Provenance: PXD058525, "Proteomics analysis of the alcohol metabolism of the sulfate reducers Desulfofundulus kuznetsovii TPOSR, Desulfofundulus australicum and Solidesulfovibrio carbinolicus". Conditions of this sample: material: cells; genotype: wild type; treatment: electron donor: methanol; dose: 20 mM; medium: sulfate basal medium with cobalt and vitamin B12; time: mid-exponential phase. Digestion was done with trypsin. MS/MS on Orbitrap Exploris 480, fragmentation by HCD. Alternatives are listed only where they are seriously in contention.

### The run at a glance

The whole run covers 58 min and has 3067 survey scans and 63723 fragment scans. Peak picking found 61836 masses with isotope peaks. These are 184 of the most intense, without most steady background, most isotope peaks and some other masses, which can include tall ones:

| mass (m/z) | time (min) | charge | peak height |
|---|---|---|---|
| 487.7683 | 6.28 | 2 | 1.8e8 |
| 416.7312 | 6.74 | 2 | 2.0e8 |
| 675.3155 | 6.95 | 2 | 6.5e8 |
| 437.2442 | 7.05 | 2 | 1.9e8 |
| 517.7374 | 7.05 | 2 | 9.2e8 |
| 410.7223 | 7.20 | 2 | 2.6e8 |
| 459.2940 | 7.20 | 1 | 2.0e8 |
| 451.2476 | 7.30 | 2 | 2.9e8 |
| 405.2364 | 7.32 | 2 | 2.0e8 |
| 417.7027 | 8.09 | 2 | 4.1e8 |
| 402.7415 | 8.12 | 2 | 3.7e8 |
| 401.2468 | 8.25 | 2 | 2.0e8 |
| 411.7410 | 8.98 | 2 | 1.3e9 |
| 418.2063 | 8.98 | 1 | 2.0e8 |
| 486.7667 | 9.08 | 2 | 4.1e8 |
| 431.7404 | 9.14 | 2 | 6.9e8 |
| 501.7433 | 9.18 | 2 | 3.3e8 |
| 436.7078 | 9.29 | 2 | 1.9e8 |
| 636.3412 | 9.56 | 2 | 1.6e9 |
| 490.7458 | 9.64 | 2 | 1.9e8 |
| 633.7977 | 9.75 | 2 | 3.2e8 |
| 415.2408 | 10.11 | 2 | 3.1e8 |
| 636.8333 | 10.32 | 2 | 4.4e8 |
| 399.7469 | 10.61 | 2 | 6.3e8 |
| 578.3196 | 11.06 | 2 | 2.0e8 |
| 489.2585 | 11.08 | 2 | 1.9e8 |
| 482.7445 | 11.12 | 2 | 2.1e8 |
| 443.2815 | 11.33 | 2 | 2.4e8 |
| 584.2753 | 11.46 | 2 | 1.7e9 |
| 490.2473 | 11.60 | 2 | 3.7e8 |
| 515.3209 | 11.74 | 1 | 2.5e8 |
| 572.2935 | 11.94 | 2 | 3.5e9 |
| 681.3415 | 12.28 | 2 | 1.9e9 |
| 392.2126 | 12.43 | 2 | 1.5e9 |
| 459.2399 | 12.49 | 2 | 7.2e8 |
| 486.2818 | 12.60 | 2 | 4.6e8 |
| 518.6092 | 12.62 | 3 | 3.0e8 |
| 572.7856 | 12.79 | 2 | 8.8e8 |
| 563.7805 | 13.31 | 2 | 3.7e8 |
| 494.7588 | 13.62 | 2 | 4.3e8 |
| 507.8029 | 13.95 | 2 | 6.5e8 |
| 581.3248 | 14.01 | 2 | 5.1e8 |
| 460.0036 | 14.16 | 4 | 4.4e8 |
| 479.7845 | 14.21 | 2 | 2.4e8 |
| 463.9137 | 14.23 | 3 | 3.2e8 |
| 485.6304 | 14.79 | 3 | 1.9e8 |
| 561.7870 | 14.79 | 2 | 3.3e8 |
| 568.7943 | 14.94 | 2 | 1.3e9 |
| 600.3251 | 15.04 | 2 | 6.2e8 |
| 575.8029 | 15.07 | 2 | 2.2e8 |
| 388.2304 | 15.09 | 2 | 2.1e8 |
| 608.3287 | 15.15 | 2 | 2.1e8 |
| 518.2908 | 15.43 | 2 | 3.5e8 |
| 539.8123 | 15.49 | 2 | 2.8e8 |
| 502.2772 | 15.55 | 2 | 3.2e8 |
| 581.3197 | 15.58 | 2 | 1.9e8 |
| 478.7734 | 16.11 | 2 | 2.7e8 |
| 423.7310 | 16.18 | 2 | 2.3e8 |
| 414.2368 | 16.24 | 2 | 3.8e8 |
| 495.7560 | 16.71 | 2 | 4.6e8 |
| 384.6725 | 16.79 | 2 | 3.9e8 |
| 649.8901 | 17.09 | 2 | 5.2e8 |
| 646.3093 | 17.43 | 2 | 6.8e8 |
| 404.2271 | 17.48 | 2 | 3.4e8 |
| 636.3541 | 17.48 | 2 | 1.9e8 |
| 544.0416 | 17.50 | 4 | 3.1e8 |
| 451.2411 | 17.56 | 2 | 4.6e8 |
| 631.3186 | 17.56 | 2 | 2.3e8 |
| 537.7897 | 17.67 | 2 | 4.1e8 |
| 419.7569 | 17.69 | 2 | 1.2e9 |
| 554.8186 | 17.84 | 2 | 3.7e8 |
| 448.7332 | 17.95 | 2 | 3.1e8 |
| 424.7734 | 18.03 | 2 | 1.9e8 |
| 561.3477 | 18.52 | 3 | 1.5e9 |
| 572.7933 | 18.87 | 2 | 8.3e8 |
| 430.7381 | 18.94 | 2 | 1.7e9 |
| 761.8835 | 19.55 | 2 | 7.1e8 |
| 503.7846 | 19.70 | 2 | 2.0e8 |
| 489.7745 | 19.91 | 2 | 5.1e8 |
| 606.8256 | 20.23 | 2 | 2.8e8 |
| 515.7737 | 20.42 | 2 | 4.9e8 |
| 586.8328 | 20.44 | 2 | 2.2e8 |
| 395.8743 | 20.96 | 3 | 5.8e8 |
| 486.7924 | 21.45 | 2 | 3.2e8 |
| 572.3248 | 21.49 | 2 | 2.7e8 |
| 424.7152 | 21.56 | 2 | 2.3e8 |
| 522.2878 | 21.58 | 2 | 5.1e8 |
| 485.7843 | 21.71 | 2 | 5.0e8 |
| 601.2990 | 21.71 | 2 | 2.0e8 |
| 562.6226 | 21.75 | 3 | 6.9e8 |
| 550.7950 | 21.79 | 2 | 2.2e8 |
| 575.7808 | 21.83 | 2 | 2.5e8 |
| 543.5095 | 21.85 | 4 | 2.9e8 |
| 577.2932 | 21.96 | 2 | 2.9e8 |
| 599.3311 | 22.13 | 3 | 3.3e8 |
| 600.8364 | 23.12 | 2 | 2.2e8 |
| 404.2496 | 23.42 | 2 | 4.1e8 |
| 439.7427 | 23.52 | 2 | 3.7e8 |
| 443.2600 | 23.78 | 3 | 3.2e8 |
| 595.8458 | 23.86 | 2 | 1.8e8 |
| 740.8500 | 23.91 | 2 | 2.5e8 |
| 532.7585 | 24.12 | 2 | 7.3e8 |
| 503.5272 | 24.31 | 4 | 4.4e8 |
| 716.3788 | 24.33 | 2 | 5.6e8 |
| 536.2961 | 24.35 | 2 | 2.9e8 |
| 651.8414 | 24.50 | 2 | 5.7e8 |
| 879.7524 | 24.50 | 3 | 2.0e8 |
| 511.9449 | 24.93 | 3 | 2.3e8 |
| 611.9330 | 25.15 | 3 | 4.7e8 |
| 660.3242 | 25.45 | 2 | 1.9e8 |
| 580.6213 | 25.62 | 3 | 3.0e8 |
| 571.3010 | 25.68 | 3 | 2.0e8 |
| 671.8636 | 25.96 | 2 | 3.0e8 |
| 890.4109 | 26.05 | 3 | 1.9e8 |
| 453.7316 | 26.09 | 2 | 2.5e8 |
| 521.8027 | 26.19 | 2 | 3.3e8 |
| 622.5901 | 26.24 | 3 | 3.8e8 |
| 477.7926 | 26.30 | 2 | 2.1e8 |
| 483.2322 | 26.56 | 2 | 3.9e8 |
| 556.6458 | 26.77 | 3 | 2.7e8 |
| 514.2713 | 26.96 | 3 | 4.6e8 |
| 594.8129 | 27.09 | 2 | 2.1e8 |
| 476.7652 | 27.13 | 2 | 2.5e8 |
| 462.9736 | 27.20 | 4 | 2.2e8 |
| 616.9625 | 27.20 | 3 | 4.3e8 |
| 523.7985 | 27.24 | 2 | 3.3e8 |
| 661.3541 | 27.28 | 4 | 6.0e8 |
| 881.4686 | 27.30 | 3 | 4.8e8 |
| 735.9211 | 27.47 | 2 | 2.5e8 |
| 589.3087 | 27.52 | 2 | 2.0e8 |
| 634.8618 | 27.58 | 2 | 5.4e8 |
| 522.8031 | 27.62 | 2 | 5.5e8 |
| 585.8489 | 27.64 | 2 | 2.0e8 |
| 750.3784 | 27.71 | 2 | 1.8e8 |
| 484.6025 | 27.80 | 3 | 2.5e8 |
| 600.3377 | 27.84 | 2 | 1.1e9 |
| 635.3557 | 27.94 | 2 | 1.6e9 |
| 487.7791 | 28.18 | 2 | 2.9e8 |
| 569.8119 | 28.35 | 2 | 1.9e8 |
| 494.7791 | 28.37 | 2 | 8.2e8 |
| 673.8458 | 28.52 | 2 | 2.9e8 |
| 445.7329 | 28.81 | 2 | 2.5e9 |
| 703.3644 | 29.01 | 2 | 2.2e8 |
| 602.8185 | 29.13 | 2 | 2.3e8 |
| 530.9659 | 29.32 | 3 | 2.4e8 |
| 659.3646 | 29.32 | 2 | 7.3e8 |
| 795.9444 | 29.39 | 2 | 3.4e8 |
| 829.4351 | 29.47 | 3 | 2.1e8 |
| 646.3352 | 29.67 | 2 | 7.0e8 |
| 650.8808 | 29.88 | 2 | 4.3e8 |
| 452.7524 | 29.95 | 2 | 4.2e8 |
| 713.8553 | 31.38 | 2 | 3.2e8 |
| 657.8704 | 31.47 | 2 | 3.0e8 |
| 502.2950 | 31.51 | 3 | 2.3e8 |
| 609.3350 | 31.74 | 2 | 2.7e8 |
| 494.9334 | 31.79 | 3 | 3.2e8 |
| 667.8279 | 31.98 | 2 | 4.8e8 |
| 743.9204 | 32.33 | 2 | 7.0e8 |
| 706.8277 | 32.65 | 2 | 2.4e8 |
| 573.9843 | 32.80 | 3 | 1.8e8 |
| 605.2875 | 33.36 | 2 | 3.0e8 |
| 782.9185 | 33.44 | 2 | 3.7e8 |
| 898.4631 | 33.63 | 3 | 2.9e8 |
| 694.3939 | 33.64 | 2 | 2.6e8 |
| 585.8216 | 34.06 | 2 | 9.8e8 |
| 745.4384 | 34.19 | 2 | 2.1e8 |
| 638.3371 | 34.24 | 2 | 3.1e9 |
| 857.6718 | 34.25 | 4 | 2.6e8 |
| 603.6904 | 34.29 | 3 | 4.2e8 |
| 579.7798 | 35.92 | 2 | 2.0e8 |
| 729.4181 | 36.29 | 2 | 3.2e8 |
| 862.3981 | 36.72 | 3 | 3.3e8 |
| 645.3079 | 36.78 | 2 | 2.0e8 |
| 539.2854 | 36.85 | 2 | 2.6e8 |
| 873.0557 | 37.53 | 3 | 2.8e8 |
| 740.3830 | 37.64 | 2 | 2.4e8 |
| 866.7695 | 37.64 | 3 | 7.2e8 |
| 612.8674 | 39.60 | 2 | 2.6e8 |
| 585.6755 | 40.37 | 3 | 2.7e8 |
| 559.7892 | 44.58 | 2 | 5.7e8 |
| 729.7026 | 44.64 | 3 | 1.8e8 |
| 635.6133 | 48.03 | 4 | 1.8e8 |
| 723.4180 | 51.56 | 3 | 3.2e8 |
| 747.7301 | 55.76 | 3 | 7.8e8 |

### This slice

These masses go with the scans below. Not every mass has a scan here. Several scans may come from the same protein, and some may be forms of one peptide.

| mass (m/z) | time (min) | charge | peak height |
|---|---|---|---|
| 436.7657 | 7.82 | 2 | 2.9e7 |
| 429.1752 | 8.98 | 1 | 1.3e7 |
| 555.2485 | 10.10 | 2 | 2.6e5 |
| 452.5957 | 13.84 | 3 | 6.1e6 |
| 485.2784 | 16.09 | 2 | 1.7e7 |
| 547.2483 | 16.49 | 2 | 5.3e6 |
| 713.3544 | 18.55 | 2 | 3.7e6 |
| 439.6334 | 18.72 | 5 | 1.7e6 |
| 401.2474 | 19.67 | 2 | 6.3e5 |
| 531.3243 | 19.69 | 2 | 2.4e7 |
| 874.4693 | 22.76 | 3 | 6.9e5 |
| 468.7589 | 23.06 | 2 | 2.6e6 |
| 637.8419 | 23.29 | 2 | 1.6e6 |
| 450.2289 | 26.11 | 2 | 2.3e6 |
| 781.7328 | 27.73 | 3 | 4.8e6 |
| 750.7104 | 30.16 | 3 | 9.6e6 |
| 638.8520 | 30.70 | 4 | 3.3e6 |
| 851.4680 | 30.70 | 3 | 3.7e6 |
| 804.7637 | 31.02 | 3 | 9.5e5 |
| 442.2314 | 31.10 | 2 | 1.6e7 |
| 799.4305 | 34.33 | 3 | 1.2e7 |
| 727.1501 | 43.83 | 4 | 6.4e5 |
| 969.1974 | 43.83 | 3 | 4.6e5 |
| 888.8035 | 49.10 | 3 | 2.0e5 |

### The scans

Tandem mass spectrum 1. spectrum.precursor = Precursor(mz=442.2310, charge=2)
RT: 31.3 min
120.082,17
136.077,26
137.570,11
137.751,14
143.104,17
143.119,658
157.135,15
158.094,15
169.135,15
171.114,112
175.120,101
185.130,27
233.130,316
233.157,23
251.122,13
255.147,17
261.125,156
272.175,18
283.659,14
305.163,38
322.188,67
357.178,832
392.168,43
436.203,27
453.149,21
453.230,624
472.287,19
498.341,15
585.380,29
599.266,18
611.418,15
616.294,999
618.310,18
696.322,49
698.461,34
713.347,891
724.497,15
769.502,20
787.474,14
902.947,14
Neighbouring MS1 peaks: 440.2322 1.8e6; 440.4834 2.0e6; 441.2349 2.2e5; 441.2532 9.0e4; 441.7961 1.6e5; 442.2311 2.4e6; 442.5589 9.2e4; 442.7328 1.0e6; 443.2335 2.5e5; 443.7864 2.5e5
First choice: GLPYMFR, probability 99%
Source protein: Branched-chain amino acid ABC transporter substrate-binding protein (C3Y92_19645, A0A4P6HPU2, Solidesulfovibrio carbinolicus)
Assigned peaks:
- 120.082: imm(F)
- 136.077: imm(Y)
- 143.119: a2
- 158.094: y1-NH3
- 171.114: b2
- 175.120: y1
- 233.130: int PY-CO
- 261.125: int PY
- 305.163: y2-NH3
- 322.188: y2
- 357.178: y5++
- 392.168: int PYM
- 436.203: y3-NH3
- 453.230: y3
- 599.266: y4-NH3
- 616.294: y4
- 696.322: y5-NH3
- 713.347: y5

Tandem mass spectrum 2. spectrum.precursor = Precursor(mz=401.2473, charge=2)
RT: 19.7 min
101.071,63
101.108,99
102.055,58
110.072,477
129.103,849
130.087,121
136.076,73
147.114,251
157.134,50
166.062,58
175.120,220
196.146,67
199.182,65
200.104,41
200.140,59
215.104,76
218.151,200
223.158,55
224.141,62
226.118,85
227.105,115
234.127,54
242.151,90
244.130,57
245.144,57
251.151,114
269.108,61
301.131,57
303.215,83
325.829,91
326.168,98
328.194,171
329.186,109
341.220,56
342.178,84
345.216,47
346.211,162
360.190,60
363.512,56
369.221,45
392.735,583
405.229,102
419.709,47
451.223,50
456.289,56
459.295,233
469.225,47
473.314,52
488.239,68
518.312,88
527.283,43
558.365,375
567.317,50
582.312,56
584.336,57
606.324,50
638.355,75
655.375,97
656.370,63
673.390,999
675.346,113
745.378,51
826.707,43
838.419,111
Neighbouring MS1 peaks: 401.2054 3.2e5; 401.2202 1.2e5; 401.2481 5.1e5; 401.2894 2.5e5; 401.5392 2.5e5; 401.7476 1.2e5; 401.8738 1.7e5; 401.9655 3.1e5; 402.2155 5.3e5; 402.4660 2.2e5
First choice: KDVLQAK, probability 99%
Source protein: Branched-chain amino acid ABC transporter substrate-binding protein (C3Y92_19645, A0A4P6HPU2, Solidesulfovibrio carbinolicus)
Assigned peaks:
- 101.071: imm(Q)
- 101.108: a1
- 129.103: y1-H2O
- 130.087: y1-NH3
- 147.114: y1
- 200.104: int QA
- 200.140: y2-H2O
- 215.104: int DV
- 218.151: y2
- 226.118: b2-H2O
- 227.105: b2-NH3
- 242.151: int LQ
- 244.130: b2
- 326.168: b3-NH3
- 328.194: b6++
- 329.186: y3-NH3
- 341.220: int VLQ
- 346.211: y3
- 392.735: parent-NH3++
- 456.289: b4
- 459.295: y4
- 558.365: y5
- 567.317: b5-NH3
- 584.336: b5
- 638.355: b6-NH3
- 655.375: b6
- 656.370: y6-NH3
- 673.390: y6

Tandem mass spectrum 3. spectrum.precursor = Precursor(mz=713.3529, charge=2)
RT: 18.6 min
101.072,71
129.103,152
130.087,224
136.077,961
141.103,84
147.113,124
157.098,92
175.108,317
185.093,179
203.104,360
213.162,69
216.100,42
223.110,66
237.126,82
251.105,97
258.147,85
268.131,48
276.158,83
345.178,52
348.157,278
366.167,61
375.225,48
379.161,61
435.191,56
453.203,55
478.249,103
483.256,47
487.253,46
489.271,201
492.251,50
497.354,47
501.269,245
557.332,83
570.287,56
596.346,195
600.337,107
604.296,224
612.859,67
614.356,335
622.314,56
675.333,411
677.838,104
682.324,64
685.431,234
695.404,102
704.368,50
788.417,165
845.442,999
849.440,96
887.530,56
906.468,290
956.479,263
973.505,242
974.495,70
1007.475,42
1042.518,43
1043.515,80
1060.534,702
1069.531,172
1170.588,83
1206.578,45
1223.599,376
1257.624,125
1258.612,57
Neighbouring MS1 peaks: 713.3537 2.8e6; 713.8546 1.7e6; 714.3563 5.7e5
First choice: TTYSQGLADNVEK, probability 99%
Source protein: Branched-chain amino acid ABC transporter substrate-binding protein (C3Y92_19645, A0A4P6HPU2, Solidesulfovibrio carbinolicus)
Assigned peaks:
- 101.072: imm(Q)
- 129.103: y1-H2O
- 130.087: y1-NH3
- 136.077: imm(Y)
- 147.113: y1
- 175.108: a2
- 185.093: b2-H2O
- 203.104: b2
- 216.100: int SQ
- 223.110: int YS-CO
- 251.105: int YS
- 258.147: y2-H2O
- 276.158: y2
- 348.157: b3-H2O
- 366.167: b3
- 375.225: y3
- 379.161: int YSQ
- 435.191: b4-H2O
- 453.203: b4
- 478.249: y9-H2O++
- 487.253: y9++
- 489.271: y4
- 604.296: y5
- 675.333: y6
- 788.417: y7
- 845.442: y8
- 956.479: y9-NH3
- 973.505: y9
- 1042.518: y10-H2O
- 1043.515: y10-NH3
- 1060.534: y10
- 1206.578: y11-NH3
- 1223.599: y11
Likely interfering peptide: APSTYGGGLSVSSSR (2+, m/z 713.36): y6 622.314, y10 906.468, y11 1069.531, y12 1170.588

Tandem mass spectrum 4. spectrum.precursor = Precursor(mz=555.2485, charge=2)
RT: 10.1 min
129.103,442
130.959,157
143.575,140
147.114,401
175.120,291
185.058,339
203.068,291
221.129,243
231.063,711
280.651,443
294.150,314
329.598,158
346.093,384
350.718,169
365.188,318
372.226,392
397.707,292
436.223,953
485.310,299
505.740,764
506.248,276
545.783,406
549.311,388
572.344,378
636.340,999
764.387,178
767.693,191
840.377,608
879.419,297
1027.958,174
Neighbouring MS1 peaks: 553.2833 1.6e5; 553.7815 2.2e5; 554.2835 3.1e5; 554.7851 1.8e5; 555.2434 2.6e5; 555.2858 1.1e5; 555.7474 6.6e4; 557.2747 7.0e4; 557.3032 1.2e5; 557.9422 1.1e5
First choice: DDDQSIAAM(+15.99)K, probability 99%
Source protein: Branched-chain amino acid ABC transporter substrate-binding protein (C3Y92_19645, A0A4P6HPU2, Solidesulfovibrio carbinolicus)
Assigned peaks:
- 129.103: y1-H2O
- 147.114: y1
- 203.068: a2
- 231.063: b2
- 294.150: y2
- 346.093: b3
- 365.188: y3
- 372.226: y4-CH4SO
- 436.223: y4
- 485.310: y5-CH4SO
- 549.311: y5
- 572.344: y6-CH4SO
- 636.340: y6
- 764.387: y7
- 879.419: y8

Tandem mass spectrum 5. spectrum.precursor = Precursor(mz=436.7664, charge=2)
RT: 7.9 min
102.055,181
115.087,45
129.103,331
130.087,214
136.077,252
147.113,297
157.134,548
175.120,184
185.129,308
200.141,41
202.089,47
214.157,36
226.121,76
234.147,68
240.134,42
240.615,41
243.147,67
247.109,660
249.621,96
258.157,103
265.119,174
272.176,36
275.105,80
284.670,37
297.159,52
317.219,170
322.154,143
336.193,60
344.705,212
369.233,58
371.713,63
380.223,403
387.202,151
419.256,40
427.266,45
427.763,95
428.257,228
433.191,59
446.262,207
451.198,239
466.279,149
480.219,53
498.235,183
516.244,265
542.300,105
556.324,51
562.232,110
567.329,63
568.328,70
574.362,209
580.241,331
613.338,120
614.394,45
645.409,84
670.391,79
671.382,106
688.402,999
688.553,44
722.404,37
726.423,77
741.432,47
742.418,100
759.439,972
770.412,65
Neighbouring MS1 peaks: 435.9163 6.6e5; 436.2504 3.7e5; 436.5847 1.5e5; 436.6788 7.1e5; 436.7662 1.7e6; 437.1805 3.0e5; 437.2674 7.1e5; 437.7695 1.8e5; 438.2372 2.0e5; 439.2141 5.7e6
First choice: LANKEGLK, probability 99%
Source protein: Branched-chain amino acid ABC transporter substrate-binding protein (C3Y92_19645, A0A4P6HPU2, Solidesulfovibrio carbinolicus)
Assigned peaks:
- 102.055: imm(E)
- 129.103: y1-H2O
- 130.087: y1-NH3
- 147.113: y1
- 157.134: a2
- 185.129: b2
- 243.147: int NK
- 317.219: y3
- 336.193: y6-NH3++
- 344.705: y6++
- 371.713: y7-NH3++
- 380.223: y7++
- 427.266: b4
- 427.763: parent-H2O++
- 428.257: parent-NH3++
- 446.262: y4
- 574.362: y5
- 613.338: b6
- 670.391: y6-H2O
- 671.382: y6-NH3
- 688.402: y6
- 726.423: b7
- 741.432: y7-H2O
- 742.418: y7-NH3
- 759.439: y7

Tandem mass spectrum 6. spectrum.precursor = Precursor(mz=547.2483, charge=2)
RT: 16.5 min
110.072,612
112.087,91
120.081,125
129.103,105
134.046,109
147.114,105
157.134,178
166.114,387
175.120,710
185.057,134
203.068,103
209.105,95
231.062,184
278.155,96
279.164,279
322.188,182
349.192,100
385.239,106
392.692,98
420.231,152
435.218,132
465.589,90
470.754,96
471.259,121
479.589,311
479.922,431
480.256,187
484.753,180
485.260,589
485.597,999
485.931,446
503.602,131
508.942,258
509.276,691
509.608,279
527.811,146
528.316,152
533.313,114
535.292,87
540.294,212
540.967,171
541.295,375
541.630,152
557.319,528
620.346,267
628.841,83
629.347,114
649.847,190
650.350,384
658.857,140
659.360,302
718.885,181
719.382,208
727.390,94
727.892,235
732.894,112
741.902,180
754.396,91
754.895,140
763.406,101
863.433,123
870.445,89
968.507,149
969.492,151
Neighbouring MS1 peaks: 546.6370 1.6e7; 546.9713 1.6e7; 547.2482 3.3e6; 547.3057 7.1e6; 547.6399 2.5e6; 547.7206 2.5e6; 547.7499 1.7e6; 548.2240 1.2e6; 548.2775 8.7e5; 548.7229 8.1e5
Relative to scan 4, the neutral mass is about 16.00 Da lighter. Recurring here: that scan's b2 and y1. Shifted by that mass: scan 4's y2 to 278.155, y3 to 349.192, y4 to 420.231, y5 to 533.313, y6 to 620.346.
First choice: DDDQSIAAMK, probability 90%
Source protein: Branched-chain amino acid ABC transporter substrate-binding protein (C3Y92_19645, A0A4P6HPU2, Solidesulfovibrio carbinolicus)
Assigned peaks:
- 129.103: y1-H2O
- 147.114: y1
- 203.068: a2
- 231.062: b2
- 278.155: y2
- 349.192: y3
- 420.231: y4
- 533.313: y5
- 620.346: y6
- 863.433: y8

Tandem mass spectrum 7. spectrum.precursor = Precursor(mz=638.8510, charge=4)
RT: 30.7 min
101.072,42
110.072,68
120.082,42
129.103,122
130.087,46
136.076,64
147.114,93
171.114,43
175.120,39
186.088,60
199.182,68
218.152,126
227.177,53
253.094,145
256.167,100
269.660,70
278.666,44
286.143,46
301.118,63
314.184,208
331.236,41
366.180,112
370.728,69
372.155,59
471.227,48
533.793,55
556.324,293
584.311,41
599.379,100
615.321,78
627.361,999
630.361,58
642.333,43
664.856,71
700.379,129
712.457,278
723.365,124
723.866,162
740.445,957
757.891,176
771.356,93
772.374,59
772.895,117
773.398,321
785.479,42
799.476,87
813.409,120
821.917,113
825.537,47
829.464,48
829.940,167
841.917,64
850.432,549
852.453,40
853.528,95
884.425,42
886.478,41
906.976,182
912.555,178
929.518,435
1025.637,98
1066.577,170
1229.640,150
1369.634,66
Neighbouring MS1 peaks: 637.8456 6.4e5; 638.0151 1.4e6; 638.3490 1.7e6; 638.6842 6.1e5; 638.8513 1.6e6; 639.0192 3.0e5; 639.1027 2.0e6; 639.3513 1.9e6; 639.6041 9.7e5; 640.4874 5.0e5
First choice: RAGVTAAIIGQDAVYHPQLMEIAK, probability 99%
Source protein: Branched-chain amino acid ABC transporter substrate-binding protein (C3Y92_19645, A0A4P6HPU2, Solidesulfovibrio carbinolicus)
Assigned peaks:
- 101.072: imm(Q)
- 110.072: imm(H)
- 129.103: y1-H2O
- 130.087: y1-NH3
- 136.076: imm(Y)
- 147.114: y1
- 171.114: int IG
- 186.088: int GQ
- 199.182: int II-CO
- 218.152: y2
- 227.177: int II
- 256.167: int AAI
- 269.660: b6-H2O++
- 278.666: b6++
- 286.143: int DAV
- 301.118: int GQD
- 314.184: b7++
- 331.236: y3
- 370.728: b8++
- 372.155: int GQDA
- 533.793: y9++
- 556.324: b6
- 615.321: y10++
- 627.361: b7
- 664.856: y11++
- 700.379: y12++
- 740.445: b8
- 757.891: y13++
- 813.409: y14-NH3++
- 821.917: y14++
- 825.537: a9
- 841.917: y15-NH3++
- 850.432: y15++
- 852.453: b17-NH3++
- 853.528: b9
- 906.976: y16++
- 929.518: y8
- 1066.577: y9
- 1229.640: y10
Likely interfering peptide: DHILTLLEAPR (2+, m/z 639.37): y1 175.120, b2 253.094, b3 366.180, y7 799.476, y8 912.555, y9 1025.637

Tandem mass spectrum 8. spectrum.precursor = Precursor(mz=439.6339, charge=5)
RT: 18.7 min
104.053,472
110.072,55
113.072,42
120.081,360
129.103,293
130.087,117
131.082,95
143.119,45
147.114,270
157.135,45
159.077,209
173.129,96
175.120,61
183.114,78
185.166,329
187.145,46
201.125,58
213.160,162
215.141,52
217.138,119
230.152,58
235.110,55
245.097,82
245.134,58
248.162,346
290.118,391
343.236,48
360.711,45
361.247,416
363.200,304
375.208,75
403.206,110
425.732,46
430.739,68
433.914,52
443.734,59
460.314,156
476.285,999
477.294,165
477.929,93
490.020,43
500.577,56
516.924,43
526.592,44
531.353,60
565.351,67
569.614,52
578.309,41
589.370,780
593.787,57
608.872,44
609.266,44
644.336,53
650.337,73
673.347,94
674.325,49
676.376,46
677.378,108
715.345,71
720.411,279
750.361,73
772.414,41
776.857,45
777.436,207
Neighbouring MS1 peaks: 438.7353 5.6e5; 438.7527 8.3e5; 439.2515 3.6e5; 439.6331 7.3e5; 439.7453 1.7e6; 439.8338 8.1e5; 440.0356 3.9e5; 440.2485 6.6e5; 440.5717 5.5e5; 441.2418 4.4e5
First choice: VIAHDHVNQGDKDFSAVLTK, probability 99%
Source protein: Branched-chain amino acid ABC transporter substrate-binding protein (C3Y92_19645, A0A4P6HPU2, Solidesulfovibrio carbinolicus)
Assigned peaks:
- 110.072: imm(H)
- 120.081: imm(F)
- 129.103: y1-H2O
- 130.087: y1-NH3
- 147.114: y1
- 185.166: a2
- 213.160: b2
- 230.152: y2-H2O
- 248.162: y2
- 343.236: y3-H2O
- 361.247: y3
- 375.208: y10+++
- 443.734: b8++
- 460.314: y4
- 531.353: y5
- 593.787: b11++
- 673.347: b6
- 715.345: b13++
- 772.414: b7

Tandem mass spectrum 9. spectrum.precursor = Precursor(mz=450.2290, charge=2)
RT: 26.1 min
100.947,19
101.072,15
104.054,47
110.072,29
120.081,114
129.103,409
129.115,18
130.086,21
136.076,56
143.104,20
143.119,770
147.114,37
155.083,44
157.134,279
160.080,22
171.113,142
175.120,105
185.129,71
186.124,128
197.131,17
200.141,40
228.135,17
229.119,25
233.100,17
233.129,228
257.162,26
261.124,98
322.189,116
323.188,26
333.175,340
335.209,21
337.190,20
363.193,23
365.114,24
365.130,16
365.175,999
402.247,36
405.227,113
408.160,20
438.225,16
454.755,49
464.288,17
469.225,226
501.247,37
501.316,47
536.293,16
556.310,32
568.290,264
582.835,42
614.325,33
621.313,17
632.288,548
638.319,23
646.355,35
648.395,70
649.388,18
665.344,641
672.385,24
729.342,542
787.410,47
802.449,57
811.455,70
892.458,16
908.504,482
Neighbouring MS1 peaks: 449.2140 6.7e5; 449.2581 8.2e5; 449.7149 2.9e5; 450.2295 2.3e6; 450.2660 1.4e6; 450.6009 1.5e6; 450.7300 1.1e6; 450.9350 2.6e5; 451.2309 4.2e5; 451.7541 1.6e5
Relative to scan 1, this peptide measures about 16.00 Da heavier. The peaks in common include scan 1's b2, y1 and y2. Shifted by that mass, divided by the ion's charge: that scan's y3 to 469.225, y4 to 632.288, y5 to 729.342, y5++ to 365.175.
First choice: GLPYM(+15.99)FR, probability 99%
Source protein: Branched-chain amino acid ABC transporter substrate-binding protein (C3Y92_19645, A0A4P6HPU2, Solidesulfovibrio carbinolicus)
Assigned peaks:
- 104.054: imm(M)
- 120.081: imm(F)
- 129.115: imm(R)
- 136.076: imm(Y)
- 143.119: a2
- 171.113: b2
- 175.120: y1
- 233.129: int PY-CO
- 261.124: int PY
- 322.189: y2
- 333.175: y5-CH4SO++
- 365.175: y5++
- 405.227: y3-CH4SO
- 408.160: int PYM(+15.99)
- 469.225: y3
- 568.290: y4-CH4SO
- 632.288: y4
- 665.344: y5-CH4SO
- 729.342: y5

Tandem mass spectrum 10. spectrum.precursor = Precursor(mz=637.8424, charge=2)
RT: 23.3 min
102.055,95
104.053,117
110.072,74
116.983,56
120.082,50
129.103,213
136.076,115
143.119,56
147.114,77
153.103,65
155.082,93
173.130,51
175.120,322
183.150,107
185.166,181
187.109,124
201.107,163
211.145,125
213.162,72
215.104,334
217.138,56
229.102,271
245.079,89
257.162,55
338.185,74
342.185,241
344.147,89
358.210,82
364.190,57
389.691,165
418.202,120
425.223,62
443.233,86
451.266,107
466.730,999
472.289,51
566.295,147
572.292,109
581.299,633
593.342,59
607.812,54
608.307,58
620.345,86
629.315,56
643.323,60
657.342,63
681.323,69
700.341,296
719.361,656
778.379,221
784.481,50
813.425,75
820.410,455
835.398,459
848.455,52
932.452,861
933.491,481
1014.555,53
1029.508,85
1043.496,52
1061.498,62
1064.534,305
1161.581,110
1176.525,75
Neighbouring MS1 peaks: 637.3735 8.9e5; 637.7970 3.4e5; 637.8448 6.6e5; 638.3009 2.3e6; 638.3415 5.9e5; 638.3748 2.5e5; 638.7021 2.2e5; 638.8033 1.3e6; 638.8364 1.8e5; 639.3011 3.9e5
First choice: IPMLTPASTSEK, probability 99%
Source protein: Branched-chain amino acid ABC transporter substrate-binding protein (C3Y92_19645, A0A4P6HPU2, Solidesulfovibrio carbinolicus)
Assigned peaks:
- 102.055: imm(E)
- 104.053: imm(M)
- 129.103: y1-H2O
- 147.114: y1
- 183.150: a2
- 211.145: b2
- 342.185: b3
- 443.233: int PMLT
- 572.292: y11-H2O++
- 581.299: y11++
- 719.361: y7
- 820.410: y8
- 933.491: y9
- 1064.534: y10
- 1161.581: y11

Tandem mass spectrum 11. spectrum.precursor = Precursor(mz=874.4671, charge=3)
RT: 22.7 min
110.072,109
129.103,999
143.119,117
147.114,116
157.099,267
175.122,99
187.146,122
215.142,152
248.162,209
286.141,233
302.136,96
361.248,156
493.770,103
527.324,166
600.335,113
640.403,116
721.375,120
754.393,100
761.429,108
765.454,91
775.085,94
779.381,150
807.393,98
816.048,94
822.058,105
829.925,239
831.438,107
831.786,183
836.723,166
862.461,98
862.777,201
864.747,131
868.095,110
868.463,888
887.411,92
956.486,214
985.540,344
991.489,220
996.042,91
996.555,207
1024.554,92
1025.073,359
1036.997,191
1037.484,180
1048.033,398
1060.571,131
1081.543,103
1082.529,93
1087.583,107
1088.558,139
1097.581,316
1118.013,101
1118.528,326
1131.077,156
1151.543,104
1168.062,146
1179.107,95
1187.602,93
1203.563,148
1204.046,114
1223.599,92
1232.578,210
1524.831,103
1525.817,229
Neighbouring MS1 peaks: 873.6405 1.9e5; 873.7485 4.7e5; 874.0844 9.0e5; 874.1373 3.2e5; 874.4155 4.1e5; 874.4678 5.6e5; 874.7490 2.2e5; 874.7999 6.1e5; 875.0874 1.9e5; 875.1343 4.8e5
Compared with scan 8, this peptide measures about 427.25 Da heavier. Recurring here: that scan's y1, y2 and y3. Moved by the same mass, divided by the ion's charge: that scan's b2 to 640.403 (b6 here), b11++ to 807.393 (b15++ here).
First choice: EGLKVIAHDHVNQGDKDFSAVLTK, probability 99%
Source protein: Branched-chain amino acid ABC transporter substrate-binding protein (C3Y92_19645, A0A4P6HPU2, Solidesulfovibrio carbinolicus)
Assigned peaks:
- 110.072: imm(H)
- 129.103: y1-H2O
- 147.114: y1
- 248.162: y2
- 361.248: y3
- 527.324: b5
- 600.335: b11++
- 640.403: b6
- 721.375: b13++
- 765.454: y7
- 807.393: b15++
- 829.925: y15++
- 862.461: y8-H2O
- 868.463: parent-H2O+++
- 991.489: y18++
- 1036.997: b19-H2O++
- 1037.484: b19-NH3++
- 1048.033: y19++
- 1081.543: b20++
- 1088.558: y20-H2O++
- 1097.581: y20++
- 1131.077: b21++
- 1179.107: b22-NH3++
- 1187.602: b22++

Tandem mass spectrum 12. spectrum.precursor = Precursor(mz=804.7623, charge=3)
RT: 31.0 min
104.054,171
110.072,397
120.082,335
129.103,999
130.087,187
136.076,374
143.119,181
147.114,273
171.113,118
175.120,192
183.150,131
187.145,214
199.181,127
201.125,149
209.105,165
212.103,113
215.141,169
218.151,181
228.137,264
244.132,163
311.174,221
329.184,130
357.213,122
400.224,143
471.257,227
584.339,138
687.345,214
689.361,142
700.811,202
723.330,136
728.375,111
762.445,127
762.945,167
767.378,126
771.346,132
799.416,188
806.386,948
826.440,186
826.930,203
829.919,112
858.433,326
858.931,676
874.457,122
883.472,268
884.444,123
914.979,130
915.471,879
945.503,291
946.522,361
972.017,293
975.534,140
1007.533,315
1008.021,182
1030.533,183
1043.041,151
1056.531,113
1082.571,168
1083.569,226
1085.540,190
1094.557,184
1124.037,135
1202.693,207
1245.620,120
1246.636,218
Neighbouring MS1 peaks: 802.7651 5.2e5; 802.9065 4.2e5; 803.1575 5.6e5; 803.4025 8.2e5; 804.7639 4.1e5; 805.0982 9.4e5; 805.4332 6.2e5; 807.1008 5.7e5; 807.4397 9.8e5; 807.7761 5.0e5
First choice: AGVTAAIIGQDAVYHPQLM(+15.99)EIAK, probability 99%
Source protein: Branched-chain amino acid ABC transporter substrate-binding protein (C3Y92_19645, A0A4P6HPU2, Solidesulfovibrio carbinolicus)
Assigned peaks:
- 104.054: imm(M)
- 110.072: imm(H)
- 129.103: y1-H2O
- 130.087: y1-NH3
- 136.076: imm(Y)
- 147.114: y1
- 201.125: y2-NH3
- 218.151: y2
- 228.137: b3
- 244.132: int TAA
- 311.174: b4-H2O
- 329.184: b4
- 357.213: int TAAI
- 400.224: b5
- 471.257: b6
- 584.339: b7
- 829.919: y14++
- 858.433: y15++
- 914.979: y16++
- 945.503: y8
- 1082.571: y9
- 1083.569: y9 13C
- 1245.620: y10

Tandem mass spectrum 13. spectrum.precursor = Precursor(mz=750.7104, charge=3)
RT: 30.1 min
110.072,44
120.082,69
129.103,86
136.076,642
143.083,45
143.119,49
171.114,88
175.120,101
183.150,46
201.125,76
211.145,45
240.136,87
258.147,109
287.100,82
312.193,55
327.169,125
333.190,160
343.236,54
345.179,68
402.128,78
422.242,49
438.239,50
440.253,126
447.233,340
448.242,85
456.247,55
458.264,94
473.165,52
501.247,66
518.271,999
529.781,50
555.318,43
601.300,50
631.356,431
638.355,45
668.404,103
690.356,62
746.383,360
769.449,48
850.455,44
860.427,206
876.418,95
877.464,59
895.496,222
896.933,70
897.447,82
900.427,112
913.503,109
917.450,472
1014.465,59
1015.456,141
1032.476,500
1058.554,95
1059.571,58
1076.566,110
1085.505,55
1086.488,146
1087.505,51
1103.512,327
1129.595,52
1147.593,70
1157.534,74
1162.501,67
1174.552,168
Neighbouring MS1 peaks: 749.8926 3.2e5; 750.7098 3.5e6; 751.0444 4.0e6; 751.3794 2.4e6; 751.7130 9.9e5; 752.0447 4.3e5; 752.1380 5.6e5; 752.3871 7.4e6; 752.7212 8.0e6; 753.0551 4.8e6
First choice: IGSLSPLTGSYAADGNDIANGTR, probability 95%
Source protein: Branched-chain amino acid ABC transporter substrate-binding protein (C3Y92_19645, A0A4P6HPU2, Solidesulfovibrio carbinolicus)
Assigned peaks:
- 136.076: imm(Y)
- 143.083: int AA
- 143.119: a2
- 171.114: b2
- 175.120: y1
- 183.150: int PL-CO
- 201.125: int SL
- 211.145: int PL
- 240.136: b3-H2O
- 258.147: b3
- 287.100: int DGN
- 312.193: int PLT
- 333.190: y3
- 345.179: int GSLS
- 402.128: int DGND
- 440.253: b5-H2O
- 447.233: y4
- 456.247: int PLTGS
- 458.264: b5
- 501.247: y5-NH3
- 518.271: y5
- 555.318: b6
- 631.356: y6
- 668.404: b7
- 746.383: y7
- 769.449: b8
- 860.427: y8
- 895.496: b10-H2O
- 896.933: y18++
- 900.427: y9-NH3
- 913.503: b10
- 917.450: y9
- 1014.465: y10-H2O
- 1015.456: y10-NH3
- 1032.476: y10
- 1058.554: b11-H2O
- 1076.566: b11
- 1085.505: y11-H2O
- 1086.488: y11-NH3
- 1103.512: y11
- 1129.595: b12-H2O
- 1157.534: y12-NH3
- 1174.552: y12

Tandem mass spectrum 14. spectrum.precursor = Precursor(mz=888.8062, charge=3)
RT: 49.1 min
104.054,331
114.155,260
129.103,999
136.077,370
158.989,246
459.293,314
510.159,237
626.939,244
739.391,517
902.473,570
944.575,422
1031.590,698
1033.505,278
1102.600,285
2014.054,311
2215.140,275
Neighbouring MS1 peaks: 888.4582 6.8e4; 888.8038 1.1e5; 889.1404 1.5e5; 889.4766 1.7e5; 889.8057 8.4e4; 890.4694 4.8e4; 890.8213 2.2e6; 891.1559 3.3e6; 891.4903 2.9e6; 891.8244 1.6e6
First choice: DAKPDVLYMSLQNSASGALMLIQAK, probability 90%
Source protein: Branched-chain amino acid ABC transporter substrate-binding protein (C3Y92_19645, A0A4P6HPU2, Solidesulfovibrio carbinolicus)
Assigned peaks:
- 104.054: imm(M)
- 129.103: y1-H2O
- 136.077: imm(Y)
- 459.293: y4
- 739.391: b7
- 902.473: b8
- 944.575: y9
- 1031.590: y10
- 1033.505: b9

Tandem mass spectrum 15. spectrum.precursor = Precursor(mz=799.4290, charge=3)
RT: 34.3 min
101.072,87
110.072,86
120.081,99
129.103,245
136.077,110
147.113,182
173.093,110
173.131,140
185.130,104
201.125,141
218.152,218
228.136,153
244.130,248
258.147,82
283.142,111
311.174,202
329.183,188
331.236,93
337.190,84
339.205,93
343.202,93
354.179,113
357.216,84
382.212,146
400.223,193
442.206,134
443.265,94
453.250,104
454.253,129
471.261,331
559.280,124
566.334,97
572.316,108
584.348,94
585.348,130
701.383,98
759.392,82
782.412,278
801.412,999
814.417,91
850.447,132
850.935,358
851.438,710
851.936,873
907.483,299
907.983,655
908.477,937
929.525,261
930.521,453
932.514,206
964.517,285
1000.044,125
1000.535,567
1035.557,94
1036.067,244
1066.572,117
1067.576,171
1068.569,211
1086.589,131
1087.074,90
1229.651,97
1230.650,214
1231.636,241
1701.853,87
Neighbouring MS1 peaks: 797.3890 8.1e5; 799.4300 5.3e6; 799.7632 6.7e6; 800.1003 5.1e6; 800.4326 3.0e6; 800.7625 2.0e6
Against scan 12, this peptide measures about 16.00 Da lighter. The peaks in common include that scan's b3, b4, b5, b6, b7, y1 and y2. Moved by the same mass, divided by the ion's charge: scan 12's y8 to 929.525, y9 to 1066.572, y15++ to 850.447.
First choice: AGVTAAIIGQDAVYHPQLMEIAK, probability 99%
Source protein: Branched-chain amino acid ABC transporter substrate-binding protein (C3Y92_19645, A0A4P6HPU2, Solidesulfovibrio carbinolicus)
Assigned peaks:
- 101.072: a2
- 110.072: imm(H)
- 129.103: y1-H2O
- 136.077: imm(Y)
- 147.113: y1
- 201.125: y2-NH3
- 218.152: y2
- 228.136: b3
- 244.130: int TAA
- 258.147: int GVT
- 311.174: b4-H2O
- 329.183: b4
- 331.236: y3
- 339.205: int PQL
- 343.202: int VTAA
- 357.216: int TAAI
- 382.212: b5-H2O
- 400.223: b5
- 443.265: a6
- 453.250: b6-H2O
- 471.261: b6
- 566.334: b7-H2O
- 584.348: b7
- 850.447: y15++
- 929.525: y8
- 1066.572: y9
- 1068.569: b12
- 1229.651: y10

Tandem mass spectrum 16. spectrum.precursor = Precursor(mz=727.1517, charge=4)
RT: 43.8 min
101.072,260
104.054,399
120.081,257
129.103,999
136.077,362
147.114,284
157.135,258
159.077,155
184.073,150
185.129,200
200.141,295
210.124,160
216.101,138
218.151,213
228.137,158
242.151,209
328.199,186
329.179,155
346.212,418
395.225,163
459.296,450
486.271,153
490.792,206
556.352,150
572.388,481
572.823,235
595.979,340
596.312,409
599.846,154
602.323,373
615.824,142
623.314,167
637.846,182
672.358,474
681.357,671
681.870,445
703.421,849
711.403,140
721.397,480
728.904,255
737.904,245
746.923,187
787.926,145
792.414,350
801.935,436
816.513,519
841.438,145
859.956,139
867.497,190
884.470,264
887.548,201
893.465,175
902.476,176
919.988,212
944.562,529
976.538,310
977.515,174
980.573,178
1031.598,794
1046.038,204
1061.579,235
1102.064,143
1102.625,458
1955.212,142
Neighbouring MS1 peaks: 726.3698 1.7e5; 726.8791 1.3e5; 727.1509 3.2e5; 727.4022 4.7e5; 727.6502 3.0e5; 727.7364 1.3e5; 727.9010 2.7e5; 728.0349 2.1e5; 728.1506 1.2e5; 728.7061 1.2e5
Against scan 14, this peptide measures about 241.18 Da heavier. The peaks in common include that scan's y4, y9 and y10. Moved by the same mass: that scan's b7 to 980.573 (b9 here).
First choice: IKDAKPDVLYMSLQNSASGALMLIQAK, probability 99%
Source protein: Branched-chain amino acid ABC transporter substrate-binding protein (C3Y92_19645, A0A4P6HPU2, Solidesulfovibrio carbinolicus)
Assigned peaks:
- 101.072: imm(Q)
- 104.054: imm(M)
- 129.103: y1-H2O
- 136.077: imm(Y)
- 147.114: y1
- 157.135: int AL-CO
- 159.077: int SA
- 185.129: int AL
- 200.141: y2-H2O
- 216.101: int ASG
- 218.151: y2
- 242.151: int LQ
- 328.199: y3-H2O
- 329.179: y3-NH3
- 346.212: y3
- 459.296: y4
- 490.792: b9++
- 556.352: b5
- 637.846: b11++
- 672.358: b12-H2O++
- 681.357: b12++
- 703.421: y6
- 728.904: b13-H2O++
- 737.904: b13++
- 801.935: b14++
- 816.513: y7
- 867.497: b8
- 887.548: y8
- 893.465: b16-H2O++
- 902.476: b16++
- 944.562: y9
- 980.573: b9
- 1031.598: y10
- 1102.064: b21++
- 1102.625: y11

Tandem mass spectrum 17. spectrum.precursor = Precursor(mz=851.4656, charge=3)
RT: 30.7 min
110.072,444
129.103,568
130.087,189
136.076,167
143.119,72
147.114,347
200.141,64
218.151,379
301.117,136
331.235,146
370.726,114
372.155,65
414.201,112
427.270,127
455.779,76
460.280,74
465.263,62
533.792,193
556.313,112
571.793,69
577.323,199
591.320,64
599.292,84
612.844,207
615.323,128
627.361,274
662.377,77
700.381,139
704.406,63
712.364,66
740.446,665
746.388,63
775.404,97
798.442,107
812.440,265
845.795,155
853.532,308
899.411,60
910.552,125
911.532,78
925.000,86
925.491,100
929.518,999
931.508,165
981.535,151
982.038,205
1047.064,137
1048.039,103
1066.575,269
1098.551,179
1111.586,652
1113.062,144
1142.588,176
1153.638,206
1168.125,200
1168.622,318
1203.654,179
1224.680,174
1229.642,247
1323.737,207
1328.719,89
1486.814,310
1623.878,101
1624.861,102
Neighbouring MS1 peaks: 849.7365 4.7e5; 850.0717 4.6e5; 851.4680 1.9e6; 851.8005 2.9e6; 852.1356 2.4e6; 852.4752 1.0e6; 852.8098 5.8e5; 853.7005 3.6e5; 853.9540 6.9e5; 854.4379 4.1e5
Same neutral mass as scan 7, in a different charge state and at about the same time. The peaks in common include that scan's y2, y3, y8, y9, y9++, y10, y10++ and y12++.
First choice: RAGVTAAIIGQDAVYHPQLMEIAK, probability 99%
Source protein: Branched-chain amino acid ABC transporter substrate-binding protein (C3Y92_19645, A0A4P6HPU2, Solidesulfovibrio carbinolicus)
Assigned peaks:
- 110.072: imm(H)
- 129.103: y1-H2O
- 130.087: y1-NH3
- 136.076: imm(Y)
- 147.114: y1
- 200.141: y2-H2O
- 218.151: y2
- 301.117: int GQD
- 331.235: y3
- 370.726: b8++
- 372.155: int GQDA
- 414.201: int IGQD
- 427.270: b9++
- 455.779: b10++
- 460.280: y4
- 465.263: y8++
- 533.792: y9++
- 577.323: b12++
- 591.320: y5
- 599.292: int PQLME
- 612.844: b13++
- 615.323: y10++
- 627.361: b7
- 662.377: b14++
- 700.381: y12++
- 704.406: y6
- 740.446: b8
- 812.440: b16++
- 845.795: parent-NH3+++
- 853.532: b9
- 910.552: b10
- 925.000: b18++
- 929.518: y8
- 981.535: b19++
- 982.038: b19++ 13C
- 1047.064: b20++
- 1066.575: y9
- 1111.586: b21++
- 1153.638: b12
- 1168.125: b22++
- 1168.622: b22++ 13C
- 1203.654: b23++
- 1224.680: b13
- 1229.642: y10
- 1323.737: b14
- 1328.719: y11
- 1486.814: b15
- 1623.878: b16

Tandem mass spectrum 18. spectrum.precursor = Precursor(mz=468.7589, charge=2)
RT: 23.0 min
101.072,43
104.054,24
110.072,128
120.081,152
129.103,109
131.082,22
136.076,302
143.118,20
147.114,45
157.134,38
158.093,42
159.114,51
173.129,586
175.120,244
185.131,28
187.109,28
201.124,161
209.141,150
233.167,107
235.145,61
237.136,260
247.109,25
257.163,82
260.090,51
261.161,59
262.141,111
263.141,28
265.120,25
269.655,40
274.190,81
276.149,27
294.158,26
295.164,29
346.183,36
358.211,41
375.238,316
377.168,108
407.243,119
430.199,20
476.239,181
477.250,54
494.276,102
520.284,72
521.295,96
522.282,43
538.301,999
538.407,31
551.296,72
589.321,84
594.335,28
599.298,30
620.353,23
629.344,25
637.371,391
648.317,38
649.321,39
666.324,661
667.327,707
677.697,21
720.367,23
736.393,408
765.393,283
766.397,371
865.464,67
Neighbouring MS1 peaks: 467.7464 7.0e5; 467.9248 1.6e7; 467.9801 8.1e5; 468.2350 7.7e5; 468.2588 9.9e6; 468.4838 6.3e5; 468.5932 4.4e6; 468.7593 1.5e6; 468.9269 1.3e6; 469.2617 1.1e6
First choice: TVFIVDDK, probability 95%
Source protein: Branched-chain amino acid ABC transporter substrate-binding protein (C3Y92_19645, A0A4P6HPU2, Solidesulfovibrio carbinolicus)
Assigned peaks:
- 120.081: imm(F)
- 129.103: y1-H2O
- 147.114: y1
- 173.129: a2
- 201.124: b2
- 262.141: y2
- 295.164: y5++
- 377.168: y3
- 476.239: y4
- 589.321: y5
- 736.393: y6
Likely interfering peptide: HVGLSGDVVYTVR (3+, m/z 467.92): y1 175.120, b2 237.136, y2 274.190, b3 294.158, y3 375.238, b4 407.243, b5 494.276, y4 538.301, b6 551.296, y5 637.371, b7 666.324, b8 765.393

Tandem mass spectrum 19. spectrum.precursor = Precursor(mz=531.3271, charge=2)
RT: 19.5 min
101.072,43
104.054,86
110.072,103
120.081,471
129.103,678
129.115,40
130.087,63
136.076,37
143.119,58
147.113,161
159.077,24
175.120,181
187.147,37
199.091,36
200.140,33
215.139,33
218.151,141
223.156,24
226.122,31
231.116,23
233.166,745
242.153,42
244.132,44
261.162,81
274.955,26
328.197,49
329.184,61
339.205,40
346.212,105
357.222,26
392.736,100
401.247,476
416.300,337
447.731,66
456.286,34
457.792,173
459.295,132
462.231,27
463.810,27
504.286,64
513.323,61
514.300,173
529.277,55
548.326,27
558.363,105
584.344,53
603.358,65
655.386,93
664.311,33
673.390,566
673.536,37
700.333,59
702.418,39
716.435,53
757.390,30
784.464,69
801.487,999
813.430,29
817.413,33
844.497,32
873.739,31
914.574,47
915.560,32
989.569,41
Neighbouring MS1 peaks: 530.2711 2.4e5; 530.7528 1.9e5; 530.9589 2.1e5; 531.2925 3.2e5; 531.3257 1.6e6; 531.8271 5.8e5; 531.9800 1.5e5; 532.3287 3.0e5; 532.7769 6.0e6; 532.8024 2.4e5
Relative to scan 2, the neutral mass is about 260.16 Da heavier. The two peak together, so the shorter may have broken off the longer in the ion source. The peaks in common include that scan's y1, y2, y3, y4, y5 and y6. Shifted by that mass: that scan's b2 to 504.286 (b4 here), b4 to 716.435 (b6 here), b5 to 844.497 (b7 here).
First choice: FIKDVLQAK, probability 99%
Source protein: Branched-chain amino acid ABC transporter substrate-binding protein (C3Y92_19645, A0A4P6HPU2, Solidesulfovibrio carbinolicus)
Assigned peaks:
- 101.072: imm(Q)
- 120.081: imm(F)
- 129.103: y1-H2O
- 130.087: y1-NH3
- 147.113: y1
- 200.140: y2-H2O
- 218.151: y2
- 233.166: a2
- 242.153: int LQ
- 244.132: b4-NH3++
- 261.162: b2
- 328.197: y6-H2O++
- 329.184: y3-NH3
- 346.212: y3
- 392.736: y7-NH3++
- 401.247: y7++
- 456.286: int IKDV
- 457.792: y8++
- 459.295: y4
- 504.286: b4
- 558.363: y5
- 603.358: b5
- 655.386: y6-H2O
- 673.390: y6
- 716.435: b6
- 784.464: y7-NH3
- 801.487: y7
- 844.497: b7
- 914.574: y8

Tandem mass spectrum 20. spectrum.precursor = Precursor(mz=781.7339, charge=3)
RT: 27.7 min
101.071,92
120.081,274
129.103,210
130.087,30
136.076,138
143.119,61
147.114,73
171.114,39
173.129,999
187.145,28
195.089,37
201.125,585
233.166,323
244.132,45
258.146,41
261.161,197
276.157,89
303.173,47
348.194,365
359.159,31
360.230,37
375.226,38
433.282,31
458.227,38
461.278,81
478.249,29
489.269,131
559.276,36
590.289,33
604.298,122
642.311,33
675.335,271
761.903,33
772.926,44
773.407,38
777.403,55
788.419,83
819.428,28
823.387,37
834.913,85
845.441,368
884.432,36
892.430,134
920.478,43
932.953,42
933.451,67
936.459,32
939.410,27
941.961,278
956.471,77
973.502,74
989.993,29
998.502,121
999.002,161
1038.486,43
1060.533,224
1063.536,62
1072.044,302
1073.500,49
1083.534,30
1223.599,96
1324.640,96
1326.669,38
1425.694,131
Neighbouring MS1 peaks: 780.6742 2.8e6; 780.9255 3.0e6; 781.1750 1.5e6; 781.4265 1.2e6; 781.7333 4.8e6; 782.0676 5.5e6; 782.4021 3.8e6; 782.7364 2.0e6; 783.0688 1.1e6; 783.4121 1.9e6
Relative to scan 3, this peptide measures about 917.49 Da heavier. Shared peaks include that scan's y4, y5, y6, y7, y8, y9, y10 and y11.
First choice: TVFIVDDKTTYSQGLADNVEK, probability 99%
Source protein: Branched-chain amino acid ABC transporter substrate-binding protein (C3Y92_19645, A0A4P6HPU2, Solidesulfovibrio carbinolicus)
Assigned peaks:
- 101.071: imm(Q)
- 120.081: imm(F)
- 129.103: y1-H2O
- 130.087: y1-NH3
- 136.076: imm(Y)
- 143.119: int GL-CO
- 147.114: y1
- 171.114: int GL
- 173.129: a2
- 201.125: b2
- 233.166: int FI-CO
- 244.132: int DK
- 258.146: y2-H2O
- 261.161: int FI
- 276.157: y2
- 348.194: b3
- 359.159: int DDK
- 360.230: int VFI
- 375.226: y3
- 433.282: a4
- 458.227: int VDDK
- 461.278: b4
- 478.249: y9-H2O++
- 489.269: y4
- 604.298: y5
- 675.335: y6
- 777.403: y14++
- 788.419: y7
- 834.913: y15++
- 845.441: y8
- 892.430: y16++
- 932.953: y17-H2O++
- 933.451: y17-NH3++
- 941.961: y17++
- 956.471: y9-NH3
- 973.502: y9
- 989.993: y18-NH3++
- 998.502: y18++
- 999.002: y18++ 13C
- 1060.533: y10
- 1072.044: y19++
- 1223.599: y11
- 1324.640: y12
- 1425.694: y13

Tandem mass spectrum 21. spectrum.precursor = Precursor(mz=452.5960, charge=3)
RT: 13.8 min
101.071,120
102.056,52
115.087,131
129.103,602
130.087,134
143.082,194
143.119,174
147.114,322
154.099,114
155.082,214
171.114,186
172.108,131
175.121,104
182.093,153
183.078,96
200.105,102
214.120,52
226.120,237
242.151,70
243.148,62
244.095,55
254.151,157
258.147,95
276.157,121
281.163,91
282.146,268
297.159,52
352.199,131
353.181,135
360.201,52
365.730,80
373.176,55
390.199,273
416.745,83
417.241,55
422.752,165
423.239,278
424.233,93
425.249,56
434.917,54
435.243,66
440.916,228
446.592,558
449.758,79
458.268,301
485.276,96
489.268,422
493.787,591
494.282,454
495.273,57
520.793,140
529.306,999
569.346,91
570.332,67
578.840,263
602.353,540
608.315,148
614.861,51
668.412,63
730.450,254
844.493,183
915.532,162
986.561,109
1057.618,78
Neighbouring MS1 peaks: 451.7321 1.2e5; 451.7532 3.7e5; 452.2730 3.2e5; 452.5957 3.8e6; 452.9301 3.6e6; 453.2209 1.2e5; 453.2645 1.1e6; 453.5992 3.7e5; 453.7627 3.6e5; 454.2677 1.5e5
First choice: QAVAAANKLVNEK, probability 99%
Source protein: Branched-chain amino acid ABC transporter substrate-binding protein (C3Y92_19645, A0A4P6HPU2, Solidesulfovibrio carbinolicus)
Assigned peaks:
- 101.071: a1
- 102.056: imm(E)
- 115.087: int AA-CO
- 129.103: y1-H2O
- 130.087: y1-NH3
- 143.082: int AA
- 143.119: int AV-CO
- 147.114: y1
- 171.114: int AV
- 172.108: a2
- 182.093: b2-H2O
- 183.078: b2-NH3
- 200.105: b2
- 214.120: int VN
- 242.151: int AVA
- 243.148: int NK
- 244.095: int NE
- 258.147: y2-H2O
- 276.157: y2
- 281.163: b3-H2O
- 282.146: b3-NH3
- 352.199: b4-H2O
- 353.181: b4-NH3
- 365.730: y6++
- 373.176: y3-NH3
- 390.199: y3
- 422.752: y7++
- 423.239: b5-H2O
- 425.249: b9-H2O++
- 446.592: parent-H2O+++
- 449.758: y8-NH3++
- 458.268: y8++
- 485.276: y9-NH3++
- 489.268: y4
- 493.787: y9++
- 520.793: y10-NH3++
- 529.306: y10++
- 570.332: y11-NH3++
- 578.840: y11++
- 602.353: y5
- 608.315: b7-H2O
- 730.450: y6
- 844.493: y7
- 915.532: y8
- 986.561: y9

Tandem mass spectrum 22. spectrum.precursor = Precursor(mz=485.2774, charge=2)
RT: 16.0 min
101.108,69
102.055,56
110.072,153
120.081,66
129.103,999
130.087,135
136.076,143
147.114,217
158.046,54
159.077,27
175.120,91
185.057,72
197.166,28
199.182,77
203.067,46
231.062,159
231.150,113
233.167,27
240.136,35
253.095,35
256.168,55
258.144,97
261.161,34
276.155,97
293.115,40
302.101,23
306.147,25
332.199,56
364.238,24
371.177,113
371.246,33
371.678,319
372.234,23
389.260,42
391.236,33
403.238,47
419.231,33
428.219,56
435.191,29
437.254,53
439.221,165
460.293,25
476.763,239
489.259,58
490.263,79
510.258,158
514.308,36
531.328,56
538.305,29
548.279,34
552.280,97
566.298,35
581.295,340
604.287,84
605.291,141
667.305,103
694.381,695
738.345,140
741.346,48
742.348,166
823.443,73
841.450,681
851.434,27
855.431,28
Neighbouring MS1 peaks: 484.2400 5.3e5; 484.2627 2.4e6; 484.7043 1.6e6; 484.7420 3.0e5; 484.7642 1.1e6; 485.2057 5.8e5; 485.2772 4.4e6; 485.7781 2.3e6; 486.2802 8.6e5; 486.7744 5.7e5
First choice: KFLAAYEK, probability 99%
Source protein: Branched-chain amino acid ABC transporter substrate-binding protein (C3Y92_19645, A0A4P6HPU2, Solidesulfovibrio carbinolicus)
Assigned peaks:
- 101.108: a1
- 102.055: imm(E)
- 120.081: imm(F)
- 129.103: y1-H2O
- 130.087: y1-NH3
- 136.076: imm(Y)
- 147.114: y1
- 233.167: int FL-CO
- 256.168: int LAA
- 258.144: y2-H2O
- 261.161: int FL
- 276.155: y2
- 293.115: int YE
- 306.147: int AAY
- 332.199: int FLA
- 371.246: b3-H2O
- 372.234: b3-NH3
- 389.260: b3
- 403.238: int FLAA
- 419.231: int LAAY
- 435.191: int AAYE
- 439.221: y3
- 460.293: b4
- 476.763: parent-NH3++
- 510.258: y4
- 514.308: b5-NH3
- 531.328: b5
- 581.295: y5
- 823.443: b7
- 841.450: y7
Likely interfering peptide: LLHDWQR (2+, m/z 484.26): y1 175.120, b3 364.238, y3 489.259, y4 604.287, y5 741.346

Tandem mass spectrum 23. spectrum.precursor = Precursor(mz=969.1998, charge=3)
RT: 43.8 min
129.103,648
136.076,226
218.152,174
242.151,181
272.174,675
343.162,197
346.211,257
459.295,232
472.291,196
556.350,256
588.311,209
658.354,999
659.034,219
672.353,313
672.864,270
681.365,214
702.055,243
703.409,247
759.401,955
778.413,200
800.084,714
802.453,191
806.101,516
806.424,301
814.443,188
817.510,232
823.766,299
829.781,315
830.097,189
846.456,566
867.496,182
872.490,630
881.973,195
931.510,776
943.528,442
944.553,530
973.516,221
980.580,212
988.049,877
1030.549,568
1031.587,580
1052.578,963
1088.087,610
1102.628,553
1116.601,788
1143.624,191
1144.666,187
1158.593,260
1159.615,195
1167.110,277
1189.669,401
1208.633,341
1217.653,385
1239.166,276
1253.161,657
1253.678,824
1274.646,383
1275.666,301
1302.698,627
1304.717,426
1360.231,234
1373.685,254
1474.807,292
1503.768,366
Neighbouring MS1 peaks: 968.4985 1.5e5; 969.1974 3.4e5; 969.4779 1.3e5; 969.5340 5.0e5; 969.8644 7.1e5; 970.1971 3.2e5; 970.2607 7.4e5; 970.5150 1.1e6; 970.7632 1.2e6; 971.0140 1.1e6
Same neutral mass as scan 16, in a different charge state and at about the same time. Recurring here: scan 16's b12++, y2, y3, y4, y6, y9, y10 and y11.
First choice: IKDAKPDVLYMSLQNSASGALMLIQAK, probability 99%
Source protein: Branched-chain amino acid ABC transporter substrate-binding protein (C3Y92_19645, A0A4P6HPU2, Solidesulfovibrio carbinolicus)
Assigned peaks:
- 129.103: y1-H2O
- 136.076: imm(Y)
- 218.152: y2
- 242.151: int GAL
- 346.211: y3
- 459.295: y4
- 556.350: b5
- 672.353: b12-H2O++
- 672.864: b12-NH3++
- 681.365: b12++
- 703.409: y6
- 867.496: b8
- 881.973: y17++
- 944.553: y9
- 980.580: b9
- 1031.587: y10
- 1102.628: y11
- 1158.593: b22-H2O++
- 1167.110: y22-NH3++
- 1189.669: y12
- 1474.807: b13

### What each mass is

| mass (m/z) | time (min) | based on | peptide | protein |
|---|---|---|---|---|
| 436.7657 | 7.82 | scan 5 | LANKEGLK | Branched-chain amino acid ABC transporter substrate-binding protein (A0A4P6HPU2) |
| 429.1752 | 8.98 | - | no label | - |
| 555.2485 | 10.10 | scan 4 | DDDQSIAAM(+15.99)K | Branched-chain amino acid ABC transporter substrate-binding protein (A0A4P6HPU2) |
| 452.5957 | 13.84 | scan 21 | QAVAAANKLVNEK | Branched-chain amino acid ABC transporter substrate-binding protein (A0A4P6HPU2) |
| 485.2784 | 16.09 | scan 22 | KFLAAYEK | Branched-chain amino acid ABC transporter substrate-binding protein (A0A4P6HPU2) |
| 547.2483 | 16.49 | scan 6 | DDDQSIAAMK | Branched-chain amino acid ABC transporter substrate-binding protein (A0A4P6HPU2) |
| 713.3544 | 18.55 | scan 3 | TTYSQGLADNVEK | Branched-chain amino acid ABC transporter substrate-binding protein (A0A4P6HPU2) |
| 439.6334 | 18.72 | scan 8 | VIAHDHVNQGDKDFSAVLTK | Branched-chain amino acid ABC transporter substrate-binding protein (A0A4P6HPU2) |
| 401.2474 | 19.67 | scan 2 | KDVLQAK | Branched-chain amino acid ABC transporter substrate-binding protein (A0A4P6HPU2) |
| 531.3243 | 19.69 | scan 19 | FIKDVLQAK | Branched-chain amino acid ABC transporter substrate-binding protein (A0A4P6HPU2) |
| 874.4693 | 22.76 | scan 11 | EGLKVIAHDHVNQGDKDFSAVLTK | Branched-chain amino acid ABC transporter substrate-binding protein (A0A4P6HPU2) |
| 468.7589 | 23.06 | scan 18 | TVFIVDDK | Branched-chain amino acid ABC transporter substrate-binding protein (A0A4P6HPU2) |
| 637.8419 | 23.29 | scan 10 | IPMLTPASTSEK | Branched-chain amino acid ABC transporter substrate-binding protein (A0A4P6HPU2) |
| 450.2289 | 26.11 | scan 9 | GLPYM(+15.99)FR | Branched-chain amino acid ABC transporter substrate-binding protein (A0A4P6HPU2) |
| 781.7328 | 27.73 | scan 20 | TVFIVDDKTTYSQGLADNVEK | Branched-chain amino acid ABC transporter substrate-binding protein (A0A4P6HPU2) |
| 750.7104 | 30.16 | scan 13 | IGSLSPLTGSYAADGNDIANGTR | Branched-chain amino acid ABC transporter substrate-binding protein (A0A4P6HPU2) |
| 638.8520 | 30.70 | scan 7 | RAGVTAAIIGQDAVYHPQLMEIAK | Branched-chain amino acid ABC transporter substrate-binding protein (A0A4P6HPU2) |
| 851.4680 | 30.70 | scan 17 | RAGVTAAIIGQDAVYHPQLMEIAK | Branched-chain amino acid ABC transporter substrate-binding protein (A0A4P6HPU2) |
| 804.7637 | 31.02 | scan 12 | AGVTAAIIGQDAVYHPQLM(+15.99)EIAK | Branched-chain amino acid ABC transporter substrate-binding protein (A0A4P6HPU2) |
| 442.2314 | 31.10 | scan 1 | GLPYMFR | Branched-chain amino acid ABC transporter substrate-binding protein (A0A4P6HPU2) |
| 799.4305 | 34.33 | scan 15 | AGVTAAIIGQDAVYHPQLMEIAK | Branched-chain amino acid ABC transporter substrate-binding protein (A0A4P6HPU2) |
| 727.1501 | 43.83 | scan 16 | IKDAKPDVLYMSLQNSASGALMLIQAK | Branched-chain amino acid ABC transporter substrate-binding protein (A0A4P6HPU2) |
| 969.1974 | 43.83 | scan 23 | IKDAKPDVLYMSLQNSASGALMLIQAK | Branched-chain amino acid ABC transporter substrate-binding protein (A0A4P6HPU2) |
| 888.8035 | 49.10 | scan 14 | DAKPDVLYMSLQNSASGALMLIQAK | Branched-chain amino acid ABC transporter substrate-binding protein (A0A4P6HPU2) |

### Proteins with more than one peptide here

- Scans 1, 2, 3, 4, 5, 6, 7, 8, 9, 10, 11, 12, 13, 14, 15, 16, 17, 18, 19, 20, 21, 22 and 23: 18 peptides of Branched-chain amino acid ABC transporter substrate-binding protein (C3Y92_19645, A0A4P6HPU2, Solidesulfovibrio carbinolicus). These scans cover residues 27-49, 80-92, 117-128, 133-139, 144-262 and 284-291 of its 374 residues.